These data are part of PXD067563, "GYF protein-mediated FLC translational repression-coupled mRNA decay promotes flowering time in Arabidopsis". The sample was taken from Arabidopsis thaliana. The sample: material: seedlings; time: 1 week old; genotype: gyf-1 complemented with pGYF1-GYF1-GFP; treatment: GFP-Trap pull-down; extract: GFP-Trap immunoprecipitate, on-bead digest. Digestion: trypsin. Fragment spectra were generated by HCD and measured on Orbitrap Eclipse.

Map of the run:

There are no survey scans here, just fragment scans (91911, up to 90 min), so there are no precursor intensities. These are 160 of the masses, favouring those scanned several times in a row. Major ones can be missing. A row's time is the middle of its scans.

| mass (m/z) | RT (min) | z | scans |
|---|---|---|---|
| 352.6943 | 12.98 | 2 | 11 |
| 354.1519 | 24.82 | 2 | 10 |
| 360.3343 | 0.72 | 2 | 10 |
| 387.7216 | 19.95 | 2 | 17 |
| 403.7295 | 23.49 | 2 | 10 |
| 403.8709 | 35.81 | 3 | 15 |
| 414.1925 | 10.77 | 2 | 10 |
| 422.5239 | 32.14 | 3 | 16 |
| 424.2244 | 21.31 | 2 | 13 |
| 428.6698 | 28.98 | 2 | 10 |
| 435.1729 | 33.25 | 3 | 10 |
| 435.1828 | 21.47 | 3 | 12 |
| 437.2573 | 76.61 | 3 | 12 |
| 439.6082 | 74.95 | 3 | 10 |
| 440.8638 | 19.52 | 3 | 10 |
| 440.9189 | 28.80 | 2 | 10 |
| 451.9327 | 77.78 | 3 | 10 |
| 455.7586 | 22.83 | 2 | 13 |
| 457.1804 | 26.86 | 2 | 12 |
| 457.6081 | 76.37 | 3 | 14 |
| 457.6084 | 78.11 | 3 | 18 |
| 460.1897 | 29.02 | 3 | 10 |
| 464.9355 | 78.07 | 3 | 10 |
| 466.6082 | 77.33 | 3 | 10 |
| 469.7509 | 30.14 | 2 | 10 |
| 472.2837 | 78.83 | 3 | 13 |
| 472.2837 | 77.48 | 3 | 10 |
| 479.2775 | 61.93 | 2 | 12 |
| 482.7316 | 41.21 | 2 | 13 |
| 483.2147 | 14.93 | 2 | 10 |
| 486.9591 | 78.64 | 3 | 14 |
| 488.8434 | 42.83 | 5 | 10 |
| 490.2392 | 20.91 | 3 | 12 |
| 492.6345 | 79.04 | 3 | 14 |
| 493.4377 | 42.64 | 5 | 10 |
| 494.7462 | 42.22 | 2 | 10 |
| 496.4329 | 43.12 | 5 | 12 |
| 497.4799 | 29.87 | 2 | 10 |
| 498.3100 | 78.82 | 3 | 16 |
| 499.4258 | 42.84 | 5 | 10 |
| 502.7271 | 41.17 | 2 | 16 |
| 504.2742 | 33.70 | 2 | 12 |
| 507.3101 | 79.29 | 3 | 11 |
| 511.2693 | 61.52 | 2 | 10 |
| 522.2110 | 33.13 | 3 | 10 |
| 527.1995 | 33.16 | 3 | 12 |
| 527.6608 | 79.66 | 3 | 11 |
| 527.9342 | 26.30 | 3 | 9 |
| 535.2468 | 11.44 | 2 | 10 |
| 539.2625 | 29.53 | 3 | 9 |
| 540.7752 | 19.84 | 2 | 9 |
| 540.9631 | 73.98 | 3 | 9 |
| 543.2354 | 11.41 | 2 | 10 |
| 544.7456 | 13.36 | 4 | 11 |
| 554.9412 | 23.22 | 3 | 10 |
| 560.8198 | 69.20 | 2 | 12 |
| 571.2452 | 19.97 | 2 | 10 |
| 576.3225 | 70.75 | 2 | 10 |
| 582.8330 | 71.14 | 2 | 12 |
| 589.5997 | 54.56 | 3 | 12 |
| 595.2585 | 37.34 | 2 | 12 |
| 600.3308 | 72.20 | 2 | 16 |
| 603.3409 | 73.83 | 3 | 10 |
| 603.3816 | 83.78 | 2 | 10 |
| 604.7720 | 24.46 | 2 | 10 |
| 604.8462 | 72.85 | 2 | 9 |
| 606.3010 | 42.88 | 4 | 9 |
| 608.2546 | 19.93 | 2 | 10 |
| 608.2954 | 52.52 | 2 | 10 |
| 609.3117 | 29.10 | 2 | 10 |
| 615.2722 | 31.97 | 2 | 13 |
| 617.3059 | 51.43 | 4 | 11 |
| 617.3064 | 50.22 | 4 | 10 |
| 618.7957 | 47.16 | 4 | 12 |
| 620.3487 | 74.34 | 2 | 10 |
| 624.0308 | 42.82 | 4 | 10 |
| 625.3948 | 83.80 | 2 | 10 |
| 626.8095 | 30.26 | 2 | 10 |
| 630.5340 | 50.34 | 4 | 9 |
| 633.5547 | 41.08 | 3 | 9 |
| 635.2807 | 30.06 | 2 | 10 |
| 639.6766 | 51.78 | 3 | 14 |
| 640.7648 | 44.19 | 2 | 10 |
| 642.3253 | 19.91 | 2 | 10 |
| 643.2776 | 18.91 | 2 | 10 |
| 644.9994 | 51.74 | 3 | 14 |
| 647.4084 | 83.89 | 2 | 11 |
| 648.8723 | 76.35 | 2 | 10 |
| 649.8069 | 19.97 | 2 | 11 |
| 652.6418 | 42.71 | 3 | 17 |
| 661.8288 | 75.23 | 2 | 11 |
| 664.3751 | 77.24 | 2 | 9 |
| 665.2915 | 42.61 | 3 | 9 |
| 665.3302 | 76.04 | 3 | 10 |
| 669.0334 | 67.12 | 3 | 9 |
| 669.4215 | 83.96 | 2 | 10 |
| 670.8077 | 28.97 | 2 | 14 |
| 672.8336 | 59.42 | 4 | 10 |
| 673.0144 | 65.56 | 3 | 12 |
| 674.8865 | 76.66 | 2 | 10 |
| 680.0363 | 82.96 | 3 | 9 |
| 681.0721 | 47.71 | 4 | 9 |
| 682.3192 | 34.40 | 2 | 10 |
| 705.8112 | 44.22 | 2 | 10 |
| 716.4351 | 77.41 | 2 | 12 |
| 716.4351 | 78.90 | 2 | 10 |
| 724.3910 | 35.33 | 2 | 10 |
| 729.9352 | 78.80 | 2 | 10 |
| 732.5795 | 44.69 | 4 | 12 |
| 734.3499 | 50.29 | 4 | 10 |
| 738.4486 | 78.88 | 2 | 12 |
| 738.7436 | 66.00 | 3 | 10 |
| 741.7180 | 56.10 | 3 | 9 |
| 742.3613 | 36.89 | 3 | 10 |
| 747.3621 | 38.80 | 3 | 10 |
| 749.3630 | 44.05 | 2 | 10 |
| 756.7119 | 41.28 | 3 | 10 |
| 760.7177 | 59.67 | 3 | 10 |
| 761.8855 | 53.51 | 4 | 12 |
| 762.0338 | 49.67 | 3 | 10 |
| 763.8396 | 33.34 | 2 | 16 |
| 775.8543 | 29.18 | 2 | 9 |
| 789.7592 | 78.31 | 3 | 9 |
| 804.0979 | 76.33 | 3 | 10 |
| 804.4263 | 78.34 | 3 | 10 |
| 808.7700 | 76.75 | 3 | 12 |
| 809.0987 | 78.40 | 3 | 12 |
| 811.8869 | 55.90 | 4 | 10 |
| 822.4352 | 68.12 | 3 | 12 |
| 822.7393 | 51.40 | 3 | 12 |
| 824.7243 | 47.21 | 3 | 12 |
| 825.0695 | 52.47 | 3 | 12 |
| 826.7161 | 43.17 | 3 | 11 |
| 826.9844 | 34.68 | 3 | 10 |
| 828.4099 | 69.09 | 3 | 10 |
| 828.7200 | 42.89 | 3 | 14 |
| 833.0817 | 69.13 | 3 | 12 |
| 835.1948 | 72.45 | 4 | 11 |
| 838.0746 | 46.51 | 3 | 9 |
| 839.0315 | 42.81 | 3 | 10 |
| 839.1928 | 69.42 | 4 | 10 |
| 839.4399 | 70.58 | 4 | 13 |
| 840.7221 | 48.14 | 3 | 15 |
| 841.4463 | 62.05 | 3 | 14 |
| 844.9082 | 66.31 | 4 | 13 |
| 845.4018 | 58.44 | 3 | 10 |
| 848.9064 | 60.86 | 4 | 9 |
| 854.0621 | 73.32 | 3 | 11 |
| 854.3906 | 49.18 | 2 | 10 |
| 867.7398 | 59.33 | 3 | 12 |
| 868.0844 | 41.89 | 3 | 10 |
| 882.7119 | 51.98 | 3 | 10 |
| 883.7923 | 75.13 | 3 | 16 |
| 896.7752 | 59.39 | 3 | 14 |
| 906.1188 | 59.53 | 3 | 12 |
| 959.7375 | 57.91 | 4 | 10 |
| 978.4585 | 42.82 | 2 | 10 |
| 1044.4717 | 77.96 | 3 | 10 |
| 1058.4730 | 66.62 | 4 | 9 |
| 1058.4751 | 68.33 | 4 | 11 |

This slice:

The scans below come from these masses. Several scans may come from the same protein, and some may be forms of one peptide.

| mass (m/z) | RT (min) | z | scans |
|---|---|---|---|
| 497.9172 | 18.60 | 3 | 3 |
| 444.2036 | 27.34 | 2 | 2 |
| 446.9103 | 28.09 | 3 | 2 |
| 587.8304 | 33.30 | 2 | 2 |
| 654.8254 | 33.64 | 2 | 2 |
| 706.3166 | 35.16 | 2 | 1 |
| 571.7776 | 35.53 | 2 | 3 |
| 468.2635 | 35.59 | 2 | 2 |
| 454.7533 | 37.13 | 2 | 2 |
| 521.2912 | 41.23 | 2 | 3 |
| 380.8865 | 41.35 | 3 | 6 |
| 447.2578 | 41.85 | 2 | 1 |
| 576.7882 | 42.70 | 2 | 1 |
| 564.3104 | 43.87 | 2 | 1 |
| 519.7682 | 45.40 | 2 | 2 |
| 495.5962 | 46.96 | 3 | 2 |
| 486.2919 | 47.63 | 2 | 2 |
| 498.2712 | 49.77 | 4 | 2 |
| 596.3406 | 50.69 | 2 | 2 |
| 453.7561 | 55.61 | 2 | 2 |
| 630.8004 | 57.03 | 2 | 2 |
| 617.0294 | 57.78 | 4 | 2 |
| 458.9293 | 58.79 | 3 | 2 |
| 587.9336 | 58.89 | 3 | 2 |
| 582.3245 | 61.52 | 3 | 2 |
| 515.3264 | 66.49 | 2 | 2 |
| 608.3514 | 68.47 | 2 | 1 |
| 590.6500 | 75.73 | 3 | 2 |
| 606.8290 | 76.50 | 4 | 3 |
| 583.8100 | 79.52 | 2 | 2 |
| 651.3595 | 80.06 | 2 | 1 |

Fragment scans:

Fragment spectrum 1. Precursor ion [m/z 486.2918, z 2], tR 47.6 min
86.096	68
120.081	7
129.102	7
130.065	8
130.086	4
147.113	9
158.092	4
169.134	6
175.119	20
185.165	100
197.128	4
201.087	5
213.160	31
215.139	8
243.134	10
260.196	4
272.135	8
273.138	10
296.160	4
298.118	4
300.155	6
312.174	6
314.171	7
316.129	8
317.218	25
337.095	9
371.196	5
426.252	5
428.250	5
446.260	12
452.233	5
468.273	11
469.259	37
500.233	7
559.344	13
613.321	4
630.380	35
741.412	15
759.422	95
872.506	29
Fragment assignments:
- y1, 147.113
- y2, 260.196
- y3, 317.218
- y4, 446.260
- y5, 559.344
- y6, 630.380
- y7, 759.422
- y8, 872.506
- b2, 213.160
- y1-H2O, 129.102
- y1-NH3, 130.086
- y4-H2O, 428.250
- y7-H2O, 741.412
- a2, 185.165
- EA internal, 201.087
- LE-CO internal, 215.139
- LE internal, 243.134
- LEA-H2O internal, 296.160
- LEG internal, 300.155
- LEA internal, 314.171
- imm(L/I), 86.096
Call: VLEALEGLK
Est. probability: 99%
Other possibilities: none
Source protein: Small ribosomal subunit protein bS20c (RPS20, Q9ASV6)

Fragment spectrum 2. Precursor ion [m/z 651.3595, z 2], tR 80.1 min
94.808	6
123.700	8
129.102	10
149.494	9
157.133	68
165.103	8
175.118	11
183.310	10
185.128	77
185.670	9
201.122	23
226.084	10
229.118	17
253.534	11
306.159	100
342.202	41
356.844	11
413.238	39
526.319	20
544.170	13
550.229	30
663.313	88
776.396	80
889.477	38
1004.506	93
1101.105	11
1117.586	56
Fragment assignments:
- y1, 175.118
- y2, 306.159
- y4, 550.229
- y5, 663.313
- y6, 776.396
- y7, 889.477
- y8, 1004.506
- y9, 1117.586
- b2, 185.128
- b4, 413.238
- b5, 526.319
- a2, 157.133
- LD-CO internal, 201.122
- LD internal, 229.118
- LLD internal, 342.202
Call: ALLDLLLEDMR
Est. probability: 99%
Other possibilities: none
Source protein: D-amino-acid transaminase, chloroplastic (DAAT, Q8L493)

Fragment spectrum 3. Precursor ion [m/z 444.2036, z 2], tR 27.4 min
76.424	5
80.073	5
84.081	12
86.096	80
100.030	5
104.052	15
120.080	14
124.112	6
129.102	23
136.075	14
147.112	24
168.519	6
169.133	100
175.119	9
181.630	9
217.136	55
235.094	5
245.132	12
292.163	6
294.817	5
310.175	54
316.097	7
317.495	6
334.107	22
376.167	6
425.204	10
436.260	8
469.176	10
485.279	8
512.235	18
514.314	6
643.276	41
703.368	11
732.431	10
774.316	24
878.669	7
Fragment assignments:
- y1, 147.112
- y2, 310.175
- y3, 425.204
- y4, 512.235
- y5, 643.276
- y6, 774.316
- b2, 245.132
- y1-H2O, 129.102
- y2-H2O, 292.163
- a2, 217.136
- MSD-H2O internal, 316.097
- MSD internal, 334.107
- imm(K-NH3), 84.081
- imm(L/I), 86.096
- imm(M), 104.052
- imm(Y), 136.075
Call: LMMSDYK
Est. probability: 99%
Other possibilities: none
Source protein: Ubiquitin-conjugating enzyme E2 4 (UBC4, P42748) (or a close relative)

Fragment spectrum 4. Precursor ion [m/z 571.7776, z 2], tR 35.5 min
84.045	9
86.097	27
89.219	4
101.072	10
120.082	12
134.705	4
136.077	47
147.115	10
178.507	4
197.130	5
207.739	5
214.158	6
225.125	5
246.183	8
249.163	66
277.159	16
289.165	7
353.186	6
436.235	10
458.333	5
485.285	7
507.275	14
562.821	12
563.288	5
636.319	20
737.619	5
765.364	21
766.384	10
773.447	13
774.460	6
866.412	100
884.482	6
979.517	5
Fragment assignments:
- y3, 289.165
- y4, 436.235
- y5, 507.275
- y6, 636.319
- y7, 765.364
- y8, 866.412
- b2, 277.159
- a2, 249.163
- imm(E-H2O), 84.045
- imm(L/I), 86.097
- imm(F), 120.082
- imm(Y), 136.077
Call: YITEEAFGGR
Est. probability: 99%
Other possibilities: none
Source protein: Asparagine--tRNA ligase, chloroplastic/mitochondrial (SYNO, O48593)

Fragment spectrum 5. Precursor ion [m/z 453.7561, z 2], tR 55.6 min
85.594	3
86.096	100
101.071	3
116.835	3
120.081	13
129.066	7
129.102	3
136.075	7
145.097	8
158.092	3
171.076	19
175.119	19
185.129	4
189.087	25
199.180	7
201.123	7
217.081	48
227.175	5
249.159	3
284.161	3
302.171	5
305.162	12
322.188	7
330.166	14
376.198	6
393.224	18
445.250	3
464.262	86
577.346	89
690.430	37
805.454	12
Fragment assignments:
- y1, 175.119
- y2, 322.188
- y3, 393.224
- y5, 577.346
- y6, 690.430
- b2, 217.081
- b3, 330.166
- y1-NH3, 158.092
- y2-NH3, 305.162
- y3-NH3, 376.198
- a2, 189.087
- a3, 302.171
- LA internal, 185.129
- imm(L/I), 86.096
- imm(F), 120.081
Call: SELAIAFR
Est. probability: 95%
Other possibilities: SELIAAFR [5%]
Source protein: Reverse transcriptase domain-containing protein (AXX17_ATUG01340, A0A178U620)

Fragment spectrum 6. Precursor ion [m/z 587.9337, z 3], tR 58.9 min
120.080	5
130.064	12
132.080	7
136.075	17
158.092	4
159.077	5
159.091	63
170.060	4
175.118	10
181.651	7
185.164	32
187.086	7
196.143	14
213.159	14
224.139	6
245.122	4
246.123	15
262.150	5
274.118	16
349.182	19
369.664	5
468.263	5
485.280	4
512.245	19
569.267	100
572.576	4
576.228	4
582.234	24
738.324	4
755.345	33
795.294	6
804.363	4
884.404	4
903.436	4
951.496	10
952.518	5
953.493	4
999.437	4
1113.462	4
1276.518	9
Fragment assignments:
- y1, 175.118
- y2, 262.150
- y3, 349.182
- y4, 512.245
- y5, 569.267
- y6, 755.345
- y9, 1113.462
- y10, 1276.518
- b2, 213.159
- y1-NH3, 158.092
- y2-NH3, 245.122
- y6-NH3, 738.324
- y6-NH3²⁺, 369.664
- b4-H2O, 468.263
- a2, 185.164
- SW-CO internal, 246.123
- SW internal, 274.118
- imm(Y), 136.075
- imm(W), 159.091
Call: LVSWYDNEWGYSSR
Est. probability: 99%
Other possibilities: none
Source protein: Glyceraldehyde-3-phosphate dehydrogenase GAPC2, cytosolic (GAPC2, Q9FX54) (or a close relative)

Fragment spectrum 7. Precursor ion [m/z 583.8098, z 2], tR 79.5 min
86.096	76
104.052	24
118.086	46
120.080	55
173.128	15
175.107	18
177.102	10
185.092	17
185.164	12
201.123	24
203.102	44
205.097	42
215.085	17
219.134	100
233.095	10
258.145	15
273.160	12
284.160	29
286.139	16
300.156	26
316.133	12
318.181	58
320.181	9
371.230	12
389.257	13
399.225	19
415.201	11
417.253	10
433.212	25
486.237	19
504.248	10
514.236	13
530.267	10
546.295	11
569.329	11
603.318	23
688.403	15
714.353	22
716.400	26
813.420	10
Fragment assignments:
- y1, 118.086
- y2, 219.134
- y3, 320.181
- b2, 205.097
- b3, 318.181
- b4, 417.253
- b5, 546.295
- b6, 603.318
- b7, 716.400
- y2-H2O, 201.123
- y4-H2O, 433.212
- a2, 177.102
- a4, 389.257
- a7, 688.403
- TT-CO internal, 175.107
- TT-H2O internal, 185.092
- TT internal, 203.102
- MT-H2O internal, 215.085
- MT internal, 233.095
- VEG internal, 286.139
- EGL internal, 300.156
- GIVE internal, 399.225
- imm(L/I), 86.096
- imm(M), 104.052
- imm(F), 120.080
Call: FGIVEGLMTTV
Est. probability: 99%
Other possibilities: none
Source protein: Glyceraldehyde-3-phosphate dehydrogenase GAPC2, cytosolic (GAPC2, Q9FX54) (or a close relative)

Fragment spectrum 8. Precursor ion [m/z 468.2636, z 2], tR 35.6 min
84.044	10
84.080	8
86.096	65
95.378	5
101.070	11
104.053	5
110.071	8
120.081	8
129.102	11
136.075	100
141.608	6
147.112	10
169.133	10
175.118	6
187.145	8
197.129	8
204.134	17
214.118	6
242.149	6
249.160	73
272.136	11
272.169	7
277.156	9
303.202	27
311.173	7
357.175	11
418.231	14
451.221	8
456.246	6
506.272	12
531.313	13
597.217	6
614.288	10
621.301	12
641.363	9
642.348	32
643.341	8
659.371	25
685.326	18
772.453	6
Fragment assignments:
- y1, 147.112
- y2, 204.134
- y3, 303.202
- y4, 418.231
- y5, 531.313
- y6, 659.371
- y7, 772.453
- b2, 277.156
- y1-H2O, 129.102
- y6-H2O, 641.363
- y6-NH3, 642.348
- a2, 249.160
- IQ internal, 242.149
- QID internal, 357.175
- QIDV internal, 456.246
- imm(Q-NH3), 84.044
- imm(K-NH3), 84.080
- imm(L/I), 86.096
- imm(Q), 101.070
- imm(Y), 136.075
Call: YIQIDVGK
Est. probability: 99%
Other possibilities: none
Source protein: At1g30300 (At1g30300, Q6NNG9)
Probably mixed in: IDRNDAVDSMLR (3+, m/z 468.90): y1 175.118, y4 506.272, b5 614.288, y5 621.301, b6 685.326

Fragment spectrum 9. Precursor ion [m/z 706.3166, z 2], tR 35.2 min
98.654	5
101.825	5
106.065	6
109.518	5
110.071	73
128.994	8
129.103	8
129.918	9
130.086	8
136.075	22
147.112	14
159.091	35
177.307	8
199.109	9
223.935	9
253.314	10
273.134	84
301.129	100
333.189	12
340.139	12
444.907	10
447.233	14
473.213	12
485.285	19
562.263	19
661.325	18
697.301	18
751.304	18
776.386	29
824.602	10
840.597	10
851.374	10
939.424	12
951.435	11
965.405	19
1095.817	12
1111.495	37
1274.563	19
Fragment assignments:
- y1, 147.112
- y2, 333.189
- y3, 447.233
- y4, 562.263
- y5, 661.325
- y7, 939.424
- y9, 1111.495
- y10, 1274.563
- b2, 301.129
- b4, 473.213
- b6, 751.304
- b8, 965.405
- y1-H2O, 129.103
- y1-NH3, 130.086
- a2, 273.134
- prec-H2O²⁺, 697.301
- imm(H), 110.071
- imm(Y), 136.075
- imm(W), 159.091
Call: HYTAYDVDNWK
Est. probability: 99%
Other possibilities: none
Source protein: Beta-D-xylosidase 4 (BXL4, Q9FLG1)

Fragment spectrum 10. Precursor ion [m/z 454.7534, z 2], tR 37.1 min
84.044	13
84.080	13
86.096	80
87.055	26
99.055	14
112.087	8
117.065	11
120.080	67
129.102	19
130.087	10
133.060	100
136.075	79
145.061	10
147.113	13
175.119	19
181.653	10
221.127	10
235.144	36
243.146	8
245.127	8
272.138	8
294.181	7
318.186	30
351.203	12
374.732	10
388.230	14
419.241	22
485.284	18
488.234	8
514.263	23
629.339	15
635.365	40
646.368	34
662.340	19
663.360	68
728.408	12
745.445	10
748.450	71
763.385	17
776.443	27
Fragment assignments: no assignments
Call: unassigned

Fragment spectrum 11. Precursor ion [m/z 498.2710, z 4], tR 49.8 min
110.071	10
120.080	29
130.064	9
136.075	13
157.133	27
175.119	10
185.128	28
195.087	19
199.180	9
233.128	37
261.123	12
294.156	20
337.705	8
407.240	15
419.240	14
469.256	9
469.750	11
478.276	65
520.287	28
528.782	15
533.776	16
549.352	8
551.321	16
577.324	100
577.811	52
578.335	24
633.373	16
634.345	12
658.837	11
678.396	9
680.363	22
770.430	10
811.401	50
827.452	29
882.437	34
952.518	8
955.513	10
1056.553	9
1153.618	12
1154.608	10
Fragment assignments:
- y1, 175.119
- y3, 419.240
- y4, 520.287
- y5, 633.373
- y6, 770.430
- y7, 827.452
- y8, 955.513
- y9, 1056.553
- y9²⁺, 528.782
- y10, 1153.618
- y11²⁺, 658.837
- b2, 195.087
- b3, 294.156
- b4, 407.240
- b5, 478.276
- b7²⁺, 337.705
- y8-H2O²⁺, 469.256
- y8-NH3²⁺, 469.750
- LA-CO internal, 157.133
- LA internal, 185.128
- PY-CO internal, 233.128
- PY internal, 261.123
- imm(H), 110.071
- imm(F), 120.080
- imm(Y), 136.075
Call: GHVLAVPYPTQGHITPFR
Est. probability: 99%
Other possibilities: none
Source protein: UDP-glycosyltransferase 74F2 (UGT74F2, O22822)

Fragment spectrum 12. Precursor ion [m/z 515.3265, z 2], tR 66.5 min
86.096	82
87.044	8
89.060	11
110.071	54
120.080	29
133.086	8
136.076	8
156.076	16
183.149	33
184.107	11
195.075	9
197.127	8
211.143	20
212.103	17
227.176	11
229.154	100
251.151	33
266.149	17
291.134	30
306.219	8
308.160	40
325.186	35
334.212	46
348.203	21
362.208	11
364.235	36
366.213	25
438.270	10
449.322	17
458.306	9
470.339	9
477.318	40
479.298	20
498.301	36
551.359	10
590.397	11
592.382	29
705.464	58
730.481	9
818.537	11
Fragment assignments:
- y2, 229.154
- y3, 366.213
- y4, 479.298
- y5, 592.382
- y6, 705.464
- y8²⁺, 458.306
- b2, 212.103
- b3, 325.186
- b4, 438.270
- b5, 551.359
- y2-H2O, 211.143
- y3-H2O, 348.203
- b2-NH3, 195.075
- b3-NH3, 308.160
- a2, 184.107
- IL internal, 227.176
- LH internal, 251.151
- LLH internal, 364.235
- LLLH internal, 477.318
- imm(L/I), 86.096
- imm(H), 110.071
Call: NPILLLHPL
Est. probability: 99%
Other possibilities: none
Source protein: ATP sulfurylase 1, chloroplastic (APS1, Q9LIK9) (or a close relative)

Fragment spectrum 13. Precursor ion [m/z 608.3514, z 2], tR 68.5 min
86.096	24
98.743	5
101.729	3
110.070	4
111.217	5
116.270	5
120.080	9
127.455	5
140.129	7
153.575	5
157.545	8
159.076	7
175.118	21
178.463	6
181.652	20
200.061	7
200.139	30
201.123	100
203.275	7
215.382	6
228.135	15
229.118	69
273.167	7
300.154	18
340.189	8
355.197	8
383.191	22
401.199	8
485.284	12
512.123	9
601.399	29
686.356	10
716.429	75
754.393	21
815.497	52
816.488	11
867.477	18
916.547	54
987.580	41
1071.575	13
Fragment assignments:
- y1, 175.118
- y5, 601.399
- y6, 716.429
- y7, 815.497
- y8, 916.547
- y9, 987.580
- b2, 229.118
- b3, 300.154
- b4, 401.199
- y9-H2O²⁺, 485.284
- b4-H2O, 383.191
- a2, 201.123
- imm(L/I), 86.096
Call: DLATVDSILLR
Est. probability: 99%
Other possibilities: none
Source protein: 4-hydroxy-3-methylbut-2-en-1-yl diphosphate synthase (ferredoxin), chloroplastic (ISPG, F4K0E8)

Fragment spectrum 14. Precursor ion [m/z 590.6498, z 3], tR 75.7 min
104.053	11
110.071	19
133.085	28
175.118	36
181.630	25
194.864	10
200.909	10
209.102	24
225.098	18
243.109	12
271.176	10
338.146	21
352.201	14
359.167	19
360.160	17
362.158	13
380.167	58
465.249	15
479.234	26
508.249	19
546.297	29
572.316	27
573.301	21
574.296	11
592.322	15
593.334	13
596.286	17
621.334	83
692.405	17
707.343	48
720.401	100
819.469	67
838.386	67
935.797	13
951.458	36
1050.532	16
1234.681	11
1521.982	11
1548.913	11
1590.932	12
Fragment assignments:
- y2, 243.109
- y3, 380.167
- y4, 479.234
- y5, 592.322
- y6, 707.343
- y7, 838.386
- y8, 951.458
- y9, 1050.532
- b2, 209.102
- b3, 338.146
- b5, 508.249
- b6, 621.334
- b7, 720.401
- b8, 819.469
- y2-H2O, 225.098
- y3-H2O, 362.158
- a6, 593.334
- a7, 692.405
- LMD internal, 360.160
- imm(M), 104.053
- imm(H), 110.071
Call: AHELGLVVLMDIVHSH
Est. probability: 99%
Other possibilities: none
Source protein: 1,4-alpha-glucan-branching enzyme 2-2, chloroplastic/amyloplastic (SBE2.2, Q9LZS3) (or a close relative)

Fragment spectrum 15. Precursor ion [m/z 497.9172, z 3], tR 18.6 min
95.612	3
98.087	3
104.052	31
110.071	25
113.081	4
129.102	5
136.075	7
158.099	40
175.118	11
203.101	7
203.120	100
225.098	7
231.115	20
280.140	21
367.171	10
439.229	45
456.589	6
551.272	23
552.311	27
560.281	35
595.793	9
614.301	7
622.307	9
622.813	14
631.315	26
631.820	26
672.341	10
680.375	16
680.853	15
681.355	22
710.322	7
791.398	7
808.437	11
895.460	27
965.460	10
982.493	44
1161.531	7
Fragment assignments:
- y1, 175.118
- y3, 439.229
- y4, 552.311
- y5, 680.375
- y6, 808.437
- y7, 895.460
- y8, 982.493
- y9²⁺, 560.281
- y10²⁺, 595.793
- y11²⁺, 631.315
- y12²⁺, 680.853
- b2, 231.115
- y6-NH3, 791.398
- y8-NH3, 965.460
- y9-H2O²⁺, 551.272
- y11-H2O²⁺, 622.307
- y11-NH3²⁺, 622.813
- y12-NH3²⁺, 672.341
- a2, 203.120
- HS internal, 225.098
- AAH internal, 280.140
- AAHS internal, 367.171
- imm(M), 104.052
- imm(H), 110.071
- imm(Y), 136.075
- y11²⁺ isotope, 631.820
- y12²⁺ isotope, 681.355
Call: MVAAHSSQQIYTR
Est. probability: 99%
Other possibilities: none
Source protein: Small ribosomal subunit protein eS25w (RPS25E, Q9T029)

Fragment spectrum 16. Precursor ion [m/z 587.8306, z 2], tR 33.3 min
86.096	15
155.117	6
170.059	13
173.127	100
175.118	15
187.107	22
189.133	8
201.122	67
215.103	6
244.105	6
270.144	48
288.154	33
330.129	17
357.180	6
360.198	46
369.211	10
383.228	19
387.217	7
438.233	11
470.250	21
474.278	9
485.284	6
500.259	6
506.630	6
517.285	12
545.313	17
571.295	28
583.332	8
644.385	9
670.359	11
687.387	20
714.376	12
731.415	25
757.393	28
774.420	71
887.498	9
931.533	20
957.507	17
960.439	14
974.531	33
Fragment assignments:
- y1, 175.118
- y4, 545.313
- y5, 644.385
- y6, 731.415
- y7, 887.498
- y8, 974.531
- b2, 201.122
- b3, 288.154
- y6-NH3, 714.376
- y8-NH3, 957.507
- b3-H2O, 270.144
- a2, 173.127
- SV internal, 187.107
- imm(L/I), 86.096
Call: SISRSVIQER
Est. probability: 99%
Other possibilities: none
Source protein: RNase H type-1 domain-containing protein (AXX17_At2g07140, A0A178VQN2)

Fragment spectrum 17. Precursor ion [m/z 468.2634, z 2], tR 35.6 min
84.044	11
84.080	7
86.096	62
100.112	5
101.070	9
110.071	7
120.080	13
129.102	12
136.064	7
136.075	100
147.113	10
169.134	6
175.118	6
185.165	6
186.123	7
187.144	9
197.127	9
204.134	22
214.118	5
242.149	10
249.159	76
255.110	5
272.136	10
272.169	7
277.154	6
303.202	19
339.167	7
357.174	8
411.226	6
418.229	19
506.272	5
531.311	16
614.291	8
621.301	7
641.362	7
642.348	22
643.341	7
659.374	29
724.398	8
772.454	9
Same precursor as scan 8 and at about the same time. Shared peaks include that scan's b2, y1, y2, y3, y4, y5, y6 and y7.
Fragment assignments:
- y1, 147.113
- y2, 204.134
- y3, 303.202
- y4, 418.229
- y5, 531.311
- y6, 659.374
- y7, 772.454
- b2, 277.154
- y1-H2O, 129.102
- y2-H2O, 186.123
- y6-H2O, 641.362
- y6-NH3, 642.348
- a2, 249.159
- IQ internal, 242.149
- QID internal, 357.174
- imm(Q-NH3), 84.044
- imm(K-NH3), 84.080
- imm(L/I), 86.096
- imm(Q), 101.070
- imm(Y), 136.075
Call: YIQIDVGK
Est. probability: 99%
Other possibilities: none
Source protein: At1g30300 (At1g30300, Q6NNG9)

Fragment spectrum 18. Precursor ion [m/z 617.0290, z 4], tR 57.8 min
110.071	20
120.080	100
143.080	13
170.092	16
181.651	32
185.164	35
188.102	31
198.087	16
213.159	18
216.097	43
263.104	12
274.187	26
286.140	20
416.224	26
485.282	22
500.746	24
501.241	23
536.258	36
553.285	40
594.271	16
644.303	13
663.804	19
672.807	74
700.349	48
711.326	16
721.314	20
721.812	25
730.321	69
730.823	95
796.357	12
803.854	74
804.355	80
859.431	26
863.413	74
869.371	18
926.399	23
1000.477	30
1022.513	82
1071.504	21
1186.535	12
Fragment assignments:
- y4, 416.224
- y5, 553.285
- y6, 700.349
- y7, 863.413
- y8, 1000.477
- y8²⁺, 500.746
- y9, 1071.504
- y9²⁺, 536.258
- y10, 1186.535
- y11²⁺, 644.303
- y12²⁺, 672.807
- y13²⁺, 730.321
- y14²⁺, 803.854
- y15²⁺, 869.371
- y16²⁺, 926.399
- b2, 216.097
- y12-H2O²⁺, 663.804
- y13-H2O²⁺, 721.314
- y13-NH3²⁺, 721.812
- b2-H2O, 198.087
- b7-NH3, 711.326
- a2, 188.102
- FD internal, 263.104
- LDG internal, 286.140
- imm(H), 110.071
- imm(F), 120.080
- y13²⁺ isotope, 730.823
- y14²⁺ isotope, 804.355
Call: NTLDGLNMFDGTDAHYFHSGPR
Est. probability: 99%
Other possibilities: none
Source protein: 1,4-alpha-glucan-branching enzyme 2-2, chloroplastic/amyloplastic (SBE2.2, Q9LZS3)

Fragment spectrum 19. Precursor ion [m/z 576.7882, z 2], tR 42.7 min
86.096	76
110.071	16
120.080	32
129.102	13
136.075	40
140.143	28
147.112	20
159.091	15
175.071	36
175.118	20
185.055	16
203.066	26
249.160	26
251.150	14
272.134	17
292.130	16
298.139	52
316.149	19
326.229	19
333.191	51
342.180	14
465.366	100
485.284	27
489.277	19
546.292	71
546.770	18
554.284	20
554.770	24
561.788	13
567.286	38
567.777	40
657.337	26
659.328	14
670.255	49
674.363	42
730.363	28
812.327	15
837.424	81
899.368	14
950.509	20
Fragment assignments:
- y1, 147.112
- y2, 333.191
- y4, 489.277
- y6, 674.363
- y7, 837.424
- y8, 950.509
- b2, 203.066
- b3, 316.149
- y1-H2O, 129.102
- y6-NH3, 657.337
- b2-H2O, 185.055
- b3-H2O, 298.139
- a2, 175.071
- prec-H2O²⁺, 567.777
- YQ internal, 292.130
- imm(L/I), 86.096
- imm(Y), 136.075
- imm(W), 159.091
Call: DSLYQGGVWK
Est. probability: 99%
Other possibilities: none
Source protein: Ubiquitin-conjugating enzyme E2 4 (UBC4, P42748) (or a close relative)

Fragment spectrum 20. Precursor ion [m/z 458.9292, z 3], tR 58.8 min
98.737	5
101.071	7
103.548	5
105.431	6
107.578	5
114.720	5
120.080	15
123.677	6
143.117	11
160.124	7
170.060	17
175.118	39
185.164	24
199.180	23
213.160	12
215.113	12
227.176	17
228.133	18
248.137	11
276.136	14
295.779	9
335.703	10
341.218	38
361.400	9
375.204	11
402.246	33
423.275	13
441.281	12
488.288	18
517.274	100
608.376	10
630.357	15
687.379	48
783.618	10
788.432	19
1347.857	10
Fragment assignments:
- y1, 175.118
- y3, 402.246
- y4, 517.274
- y5, 630.357
- y6, 687.379
- y7, 788.432
- b2, 213.160
- b3, 341.218
- b4, 488.288
- a2, 185.164
- VQ internal, 228.133
- QF-CO internal, 248.137
- QF internal, 276.136
- VQF internal, 375.204
- imm(Q), 101.071
- imm(F), 120.080
Call: LVQFVTGIDNIR
Est. probability: 99%
Other possibilities: none
Source protein: Asparagine--tRNA ligase, chloroplastic/mitochondrial (SYNO, O48593)

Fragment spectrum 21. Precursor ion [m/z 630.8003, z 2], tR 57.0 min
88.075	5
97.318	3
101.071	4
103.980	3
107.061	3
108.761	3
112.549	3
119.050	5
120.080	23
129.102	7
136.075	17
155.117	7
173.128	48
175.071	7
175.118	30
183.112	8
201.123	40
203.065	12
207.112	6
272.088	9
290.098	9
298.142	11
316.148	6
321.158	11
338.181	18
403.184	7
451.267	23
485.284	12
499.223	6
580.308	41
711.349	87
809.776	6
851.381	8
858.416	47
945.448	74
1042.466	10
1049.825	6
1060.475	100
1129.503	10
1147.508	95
Fragment assignments:
- y1, 175.118
- y2, 338.181
- y3, 451.267
- y4, 580.308
- y5, 711.349
- y6, 858.416
- y7, 945.448
- y8, 1060.475
- y9, 1147.508
- b2, 201.123
- b3, 316.148
- b4, 403.184
- y2-NH3, 321.158
- y8-H2O, 1042.466
- y9-H2O, 1129.503
- b2-H2O, 183.112
- b3-H2O, 298.142
- a2, 173.128
- SD-CO internal, 175.071
- SD internal, 203.065
- SDS-H2O internal, 272.088
- SDS internal, 290.098
- imm(F), 120.080
- imm(Y), 136.075
Call: LSDSFMELYR
Est. probability: 99%
Other possibilities: none
Source protein: Eukaryotic translation initiation factor 3 subunit H (TIF3H1, Q9C5Z2)

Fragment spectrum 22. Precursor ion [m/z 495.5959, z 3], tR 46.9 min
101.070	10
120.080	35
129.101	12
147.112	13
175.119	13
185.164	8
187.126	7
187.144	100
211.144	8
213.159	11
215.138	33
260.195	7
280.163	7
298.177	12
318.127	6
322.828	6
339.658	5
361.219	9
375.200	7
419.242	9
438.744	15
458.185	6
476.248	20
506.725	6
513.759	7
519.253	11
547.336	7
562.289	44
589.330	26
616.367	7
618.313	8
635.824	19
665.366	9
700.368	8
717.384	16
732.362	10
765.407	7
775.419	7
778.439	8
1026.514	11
Fragment assignments: no assignments
Call: not identified

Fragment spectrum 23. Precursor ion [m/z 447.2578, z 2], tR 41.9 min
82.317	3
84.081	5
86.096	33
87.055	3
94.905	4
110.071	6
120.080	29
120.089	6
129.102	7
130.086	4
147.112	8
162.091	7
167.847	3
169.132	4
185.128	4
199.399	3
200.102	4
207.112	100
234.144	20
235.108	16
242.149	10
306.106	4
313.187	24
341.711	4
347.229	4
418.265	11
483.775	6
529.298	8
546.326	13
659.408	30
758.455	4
Fragment assignments:
- y1, 147.112
- y2, 234.144
- y3, 347.229
- y4, 418.265
- y5, 546.326
- y6, 659.408
- b2, 235.108
- y1-H2O, 129.102
- y1-NH3, 130.086
- y5-NH3, 529.298
- a2, 207.112
- AI internal, 185.128
- QA internal, 200.102
- LQ internal, 242.149
- LQA internal, 313.187
- imm(K-NH3), 84.081
- imm(L/I), 86.096
- imm(F), 120.080
Call: SFLQAISK
Est. probability: 98%
Other possibilities: none
Source protein: Eukaryotic translation initiation factor 3 subunit H (TIF3H1, Q9C5Z2)

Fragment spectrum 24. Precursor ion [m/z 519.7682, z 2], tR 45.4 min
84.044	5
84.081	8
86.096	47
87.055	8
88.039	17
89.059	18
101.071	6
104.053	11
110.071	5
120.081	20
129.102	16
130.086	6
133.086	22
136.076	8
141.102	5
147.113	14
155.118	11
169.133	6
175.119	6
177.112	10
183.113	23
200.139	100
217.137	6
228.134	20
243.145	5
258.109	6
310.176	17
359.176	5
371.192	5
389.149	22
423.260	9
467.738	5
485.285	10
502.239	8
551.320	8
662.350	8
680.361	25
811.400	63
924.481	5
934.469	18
Fragment assignments:
- y1, 147.113
- y2, 310.176
- y3, 423.260
- y4, 551.320
- y5, 680.361
- y6, 811.400
- y7, 924.481
- b2, 228.134
- b3, 359.176
- y1-H2O, 129.102
- y1-NH3, 130.086
- y5-H2O, 662.350
- a1, 87.055
- a2, 200.139
- EQ internal, 258.109
- EQL internal, 371.192
- MEQ internal, 389.149
- imm(E-H2O), 84.044
- imm(K-NH3), 84.081
- imm(L/I), 86.096
- imm(Q), 101.071
- imm(M), 104.053
- imm(Y), 136.076
Call: NLMEQLYK
Est. probability: 99%
Other possibilities: none
Source protein: Thioredoxin O1, mitochondrial (At2g35010, O64764)

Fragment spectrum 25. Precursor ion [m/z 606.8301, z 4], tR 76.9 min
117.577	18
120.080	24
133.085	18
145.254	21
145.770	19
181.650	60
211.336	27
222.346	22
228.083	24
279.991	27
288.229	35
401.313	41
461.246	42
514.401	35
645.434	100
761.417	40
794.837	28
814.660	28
Fragment assignments: no assignments
Call: none found

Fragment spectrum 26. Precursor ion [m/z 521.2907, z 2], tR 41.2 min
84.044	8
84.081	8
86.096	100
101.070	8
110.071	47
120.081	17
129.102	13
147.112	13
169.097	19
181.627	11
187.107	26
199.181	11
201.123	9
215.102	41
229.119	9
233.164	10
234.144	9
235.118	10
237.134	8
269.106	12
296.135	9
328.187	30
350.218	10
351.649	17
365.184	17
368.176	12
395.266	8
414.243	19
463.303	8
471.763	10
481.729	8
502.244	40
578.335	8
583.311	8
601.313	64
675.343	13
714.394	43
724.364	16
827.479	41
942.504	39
Fragment assignments:
- y1, 147.112
- y2, 234.144
- y3, 365.184
- y4, 502.244
- y5, 601.313
- y6, 714.394
- y7, 827.479
- y7²⁺, 414.243
- y8, 942.504
- b2, 215.102
- b3, 328.187
- y1-H2O, 129.102
- a2, 187.107
- DL-CO internal, 201.123
- DL internal, 229.119
- VH internal, 237.134
- HM internal, 269.106
- IVH internal, 350.218
- VHM internal, 368.176
- LIVH internal, 463.303
- imm(K-NH3), 84.081
- imm(L/I), 86.096
- imm(H), 110.071
Call: VDLIVHMSK
Est. probability: 99%
Other possibilities: none
Source protein: Glyceraldehyde-3-phosphate dehydrogenase GAPC2, cytosolic (GAPC2, Q9FX54) (or a close relative)

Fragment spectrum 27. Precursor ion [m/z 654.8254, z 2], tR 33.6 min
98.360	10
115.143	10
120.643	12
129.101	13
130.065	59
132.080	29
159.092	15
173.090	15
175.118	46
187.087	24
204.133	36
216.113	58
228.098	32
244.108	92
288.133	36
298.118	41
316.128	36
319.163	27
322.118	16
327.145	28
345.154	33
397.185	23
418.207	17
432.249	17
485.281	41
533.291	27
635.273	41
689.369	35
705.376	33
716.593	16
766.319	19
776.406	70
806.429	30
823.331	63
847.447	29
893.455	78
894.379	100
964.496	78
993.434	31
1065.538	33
Fragment assignments:
- y2, 204.133
- y3, 319.163
- y4, 432.249
- y5, 533.291
- y7, 705.376
- y8, 806.429
- y9, 893.455
- y10, 964.496
- y11, 1065.538
- b2, 244.108
- b3, 345.154
- y1-H2O, 129.101
- b3-H2O, 327.145
- a2, 216.113
- TA internal, 173.090
- WT internal, 288.133
- imm(W), 159.092
Call: GWTASTTATIDGK
Est. probability: 99%
Other possibilities: none
Source protein: Thiohydroximate-O-sulfate sulfur/sulfate-lyase (nitrile-forming) NSP1 (NSP1, Q9SDM9)

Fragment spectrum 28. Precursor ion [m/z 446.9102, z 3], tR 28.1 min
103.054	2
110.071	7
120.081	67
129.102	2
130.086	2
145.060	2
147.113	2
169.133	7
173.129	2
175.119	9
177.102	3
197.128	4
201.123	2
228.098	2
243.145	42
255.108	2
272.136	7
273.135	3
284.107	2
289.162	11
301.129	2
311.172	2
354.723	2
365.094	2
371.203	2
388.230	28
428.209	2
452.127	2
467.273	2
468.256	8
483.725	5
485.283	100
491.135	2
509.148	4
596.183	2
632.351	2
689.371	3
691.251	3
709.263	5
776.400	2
Fragment assignments:
- y1, 147.113
- b2, 301.129
- b8²⁺, 483.725
- y1-H2O, 129.102
- y1-NH3, 130.086
- a2, 273.135
- imm(H), 110.071
Call: HYGLTEHQLLK
Est. probability: 35%
Other possibilities: something unlisted [65%]
Source protein: Small ribosomal subunit protein uS4c (rps4, P56799), if the peptide is right

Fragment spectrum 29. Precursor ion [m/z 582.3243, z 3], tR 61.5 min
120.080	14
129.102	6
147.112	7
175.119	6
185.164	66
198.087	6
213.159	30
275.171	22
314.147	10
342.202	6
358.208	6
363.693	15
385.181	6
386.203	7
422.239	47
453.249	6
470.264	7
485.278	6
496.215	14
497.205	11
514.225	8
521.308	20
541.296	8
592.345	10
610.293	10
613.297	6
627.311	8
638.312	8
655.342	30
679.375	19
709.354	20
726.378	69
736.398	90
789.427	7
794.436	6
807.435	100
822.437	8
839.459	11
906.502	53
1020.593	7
Fragment assignments:
- y1, 147.112
- y3, 275.171
- y4, 422.239
- y5, 521.308
- y6, 592.345
- y7, 679.375
- y8, 736.398
- y9, 807.435
- y10, 906.502
- b2, 213.159
- b3, 342.202
- b5, 470.264
- b6, 541.296
- b7, 655.342
- b8, 726.378
- b9, 839.459
- y1-H2O, 129.102
- y9-H2O, 789.427
- b7-NH3, 638.312
- b8-NH3, 709.354
- b9-NH3, 822.437
- a2, 185.164
- AGAN internal, 314.147
- imm(F), 120.080
Call: VIEAGANALVAGSAVFGAK
Est. probability: 99%
Other possibilities: none
Source protein: Ribulose-5-phosphate-3-epimerase, chloroplastic (RPE, Q9SAU2)

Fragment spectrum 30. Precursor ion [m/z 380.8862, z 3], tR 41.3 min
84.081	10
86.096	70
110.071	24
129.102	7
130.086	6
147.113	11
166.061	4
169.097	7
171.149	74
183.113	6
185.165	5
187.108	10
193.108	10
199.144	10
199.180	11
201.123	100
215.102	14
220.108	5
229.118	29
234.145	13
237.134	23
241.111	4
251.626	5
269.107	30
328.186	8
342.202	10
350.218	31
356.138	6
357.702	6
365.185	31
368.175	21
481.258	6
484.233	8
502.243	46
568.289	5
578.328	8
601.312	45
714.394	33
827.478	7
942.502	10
Against scan 26, the neutral mass is about 99.07 Da heavier. The peaks in common include that scan's y1, y2, y3, y4, y5, y6, y7 and y8.
Fragment assignments:
- y1, 147.113
- y2, 234.145
- y3, 365.185
- y4, 502.243
- y4²⁺, 251.626
- y5, 601.312
- y6, 714.394
- y6²⁺, 357.702
- y7, 827.478
- y8, 942.502
- b2, 199.144
- y1-H2O, 129.102
- y1-NH3, 130.086
- y4-H2O, 484.233
- a2, 171.149
- VD-CO internal, 187.108
- DL-CO internal, 201.123
- VD internal, 215.102
- DL internal, 229.118
- VH internal, 237.134
- HM-CO internal, 241.111
- HM internal, 269.107
- VDL internal, 328.186
- DLI internal, 342.202
- IVH internal, 350.218
- HMS internal, 356.138
- VHM internal, 368.175
- IVHM internal, 481.258
- imm(K-NH3), 84.081
- imm(L/I), 86.096
- imm(H), 110.071
Call: VVDLIVHMSK
Est. probability: 99%
Other possibilities: none
Source protein: Glyceraldehyde-3-phosphate dehydrogenase GAPC2, cytosolic (GAPC2, Q9FX54) (or a close relative)

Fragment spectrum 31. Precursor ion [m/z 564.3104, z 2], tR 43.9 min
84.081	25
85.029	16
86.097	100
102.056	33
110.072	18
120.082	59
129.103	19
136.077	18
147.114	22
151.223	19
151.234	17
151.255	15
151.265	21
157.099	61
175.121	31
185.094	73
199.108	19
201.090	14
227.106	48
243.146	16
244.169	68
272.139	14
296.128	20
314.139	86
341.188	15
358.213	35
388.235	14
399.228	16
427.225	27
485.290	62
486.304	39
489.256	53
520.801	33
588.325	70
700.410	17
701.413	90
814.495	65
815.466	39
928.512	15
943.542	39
Fragment assignments:
- y1, 147.114
- y2, 244.169
- y3, 358.213
- y4, 489.256
- y5, 588.325
- y6, 701.413
- y7, 814.495
- y8, 943.542
- y9²⁺, 520.801
- b2, 185.094
- b3, 314.139
- b4, 427.225
- y1-H2O, 129.103
- y3-NH3, 341.188
- b3-H2O, 296.128
- a2, 157.099
- a4, 399.228
- PE-CO internal, 199.108
- PE internal, 227.106
- imm(K-NH3), 84.081
- imm(L/I), 86.097
- imm(E), 102.056
Call: SPELLVMNPK
Est. probability: 99%
Other possibilities: none
Source protein: DJ-1 protein homolog F (DJ1F, Q9M1G8)

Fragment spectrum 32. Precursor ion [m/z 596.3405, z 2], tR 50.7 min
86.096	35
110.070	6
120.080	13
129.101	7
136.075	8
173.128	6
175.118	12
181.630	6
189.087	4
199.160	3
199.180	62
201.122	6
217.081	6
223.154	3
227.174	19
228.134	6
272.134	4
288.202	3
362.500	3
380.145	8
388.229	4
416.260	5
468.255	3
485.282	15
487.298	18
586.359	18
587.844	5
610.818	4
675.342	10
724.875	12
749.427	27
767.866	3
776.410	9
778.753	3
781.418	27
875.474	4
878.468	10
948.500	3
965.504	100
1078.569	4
Fragment assignments:
- y1, 175.118
- y2, 288.202
- y3, 416.260
- y4, 487.298
- y5, 586.359
- y6, 749.427
- y7, 878.468
- y8, 965.504
- y9, 1078.569
- b2, 227.174
- b7, 776.410
- a2, 199.180
- IS-CO internal, 173.128
- SE-CO internal, 189.087
- IS internal, 201.122
- SE internal, 217.081
- SEY internal, 380.145
- imm(L/I), 86.096
- imm(Y), 136.075
Call: LISEYVAQLR
Est. probability: 99%
Other possibilities: none
Source protein: Ferritin-4, chloroplastic (FER4, Q9S756)

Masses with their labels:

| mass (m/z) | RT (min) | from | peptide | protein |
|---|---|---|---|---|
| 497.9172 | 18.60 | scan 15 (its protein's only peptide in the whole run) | MVAAHSSQQIYTR | RPS25E (rests on one peptide) |
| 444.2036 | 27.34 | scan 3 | LMMSDYK | UBC4 (or a close relative) |
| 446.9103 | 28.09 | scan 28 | HYGLTEHQLLK (only a guess) | rps4, if the peptide is right |
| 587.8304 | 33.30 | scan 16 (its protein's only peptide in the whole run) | SISRSVIQER | RNase H type-1 domain-containing protein (A0A178VQN2) (rests on one peptide) |
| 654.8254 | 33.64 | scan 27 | GWTASTTATIDGK | NSP1 |
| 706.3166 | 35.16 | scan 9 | HYTAYDVDNWK | BXL4 |
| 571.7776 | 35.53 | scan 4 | YITEEAFGGR | SYNO |
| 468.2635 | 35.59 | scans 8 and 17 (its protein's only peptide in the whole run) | YIQIDVGK | At1g30300 (Q6NNG9) (rests on one peptide) |
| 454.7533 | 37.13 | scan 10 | unknown | - |
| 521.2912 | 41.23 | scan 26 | VDLIVHMSK | GAPC2 (or a close relative) |
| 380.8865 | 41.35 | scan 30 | VVDLIVHMSK | GAPC2 (or a close relative) |
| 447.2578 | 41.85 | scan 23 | SFLQAISK | TIF3H1 |
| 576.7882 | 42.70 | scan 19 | DSLYQGGVWK | UBC4 (or a close relative) |
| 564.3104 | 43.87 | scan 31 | SPELLVMNPK | DJ1F |
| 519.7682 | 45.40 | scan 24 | NLMEQLYK | At2g35010 |
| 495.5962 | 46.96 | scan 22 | unknown | - |
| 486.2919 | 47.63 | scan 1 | VLEALEGLK | RPS20 |
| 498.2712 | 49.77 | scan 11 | GHVLAVPYPTQGHITPFR | UGT74F2 |
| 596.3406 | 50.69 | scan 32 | LISEYVAQLR | FER4 |
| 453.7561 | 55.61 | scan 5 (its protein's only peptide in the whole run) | SELAIAFR | Reverse transcriptase domain-containing protein (A0A178U620) (rests on one peptide) |
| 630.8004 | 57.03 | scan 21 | LSDSFMELYR | TIF3H1 |
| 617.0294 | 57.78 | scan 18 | NTLDGLNMFDGTDAHYFHSGPR | SBE2.2 |
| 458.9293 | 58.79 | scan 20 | LVQFVTGIDNIR | SYNO |
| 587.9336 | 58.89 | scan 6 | LVSWYDNEWGYSSR | GAPC2 (or a close relative) |
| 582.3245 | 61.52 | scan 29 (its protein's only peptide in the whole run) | VIEAGANALVAGSAVFGAK | RPE (rests on one peptide) |
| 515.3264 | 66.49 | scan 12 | NPILLLHPL | APS1 (or a close relative) |
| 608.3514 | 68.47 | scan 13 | DLATVDSILLR | ISPG |
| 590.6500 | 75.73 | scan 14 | AHELGLVVLMDIVHSH | SBE2.2 (or a close relative) |
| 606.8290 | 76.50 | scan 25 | unknown | - |
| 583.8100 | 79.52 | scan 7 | FGIVEGLMTTV | GAPC2 (or a close relative) |
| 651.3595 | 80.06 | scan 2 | ALLDLLLEDMR | DAAT |

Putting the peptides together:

- Scans 3 and 19: 2 peptides of Ubiquitin-conjugating enzyme E2 4 (UBC4, P42748). These scans cover residues 15-21 and 41-50 of its 187 residues. Each could also come from a close relative.
- Scans 4 and 20: 2 peptides of Asparagine--tRNA ligase, chloroplastic/mitochondrial (SYNO, O48593). These scans cover residues 444-453 and 542-553 of its 567 residues.
- Scans 6, 7, 26 and 30: 4 peptides of Glyceraldehyde-3-phosphate dehydrogenase GAPC2, cytosolic (GAPC2, Q9FX54). These scans cover residues 172-182 and 314-337 of its 338 residues. Each could also come from a close relative.
- Scans 14 and 18: 2 peptides of 1,4-alpha-glucan-branching enzyme 2-2, chloroplastic/amyloplastic (SBE2.2, Q9LZS3). These scans cover residues 370-385 and 389-410 of its 805 residues. 1 of the peptides could also come from a close relative.
- Scans 21 and 23: 2 peptides of Eukaryotic translation initiation factor 3 subunit H (TIF3H1, Q9C5Z2). These scans cover residues 7-14 and 154-163 of its 337 residues.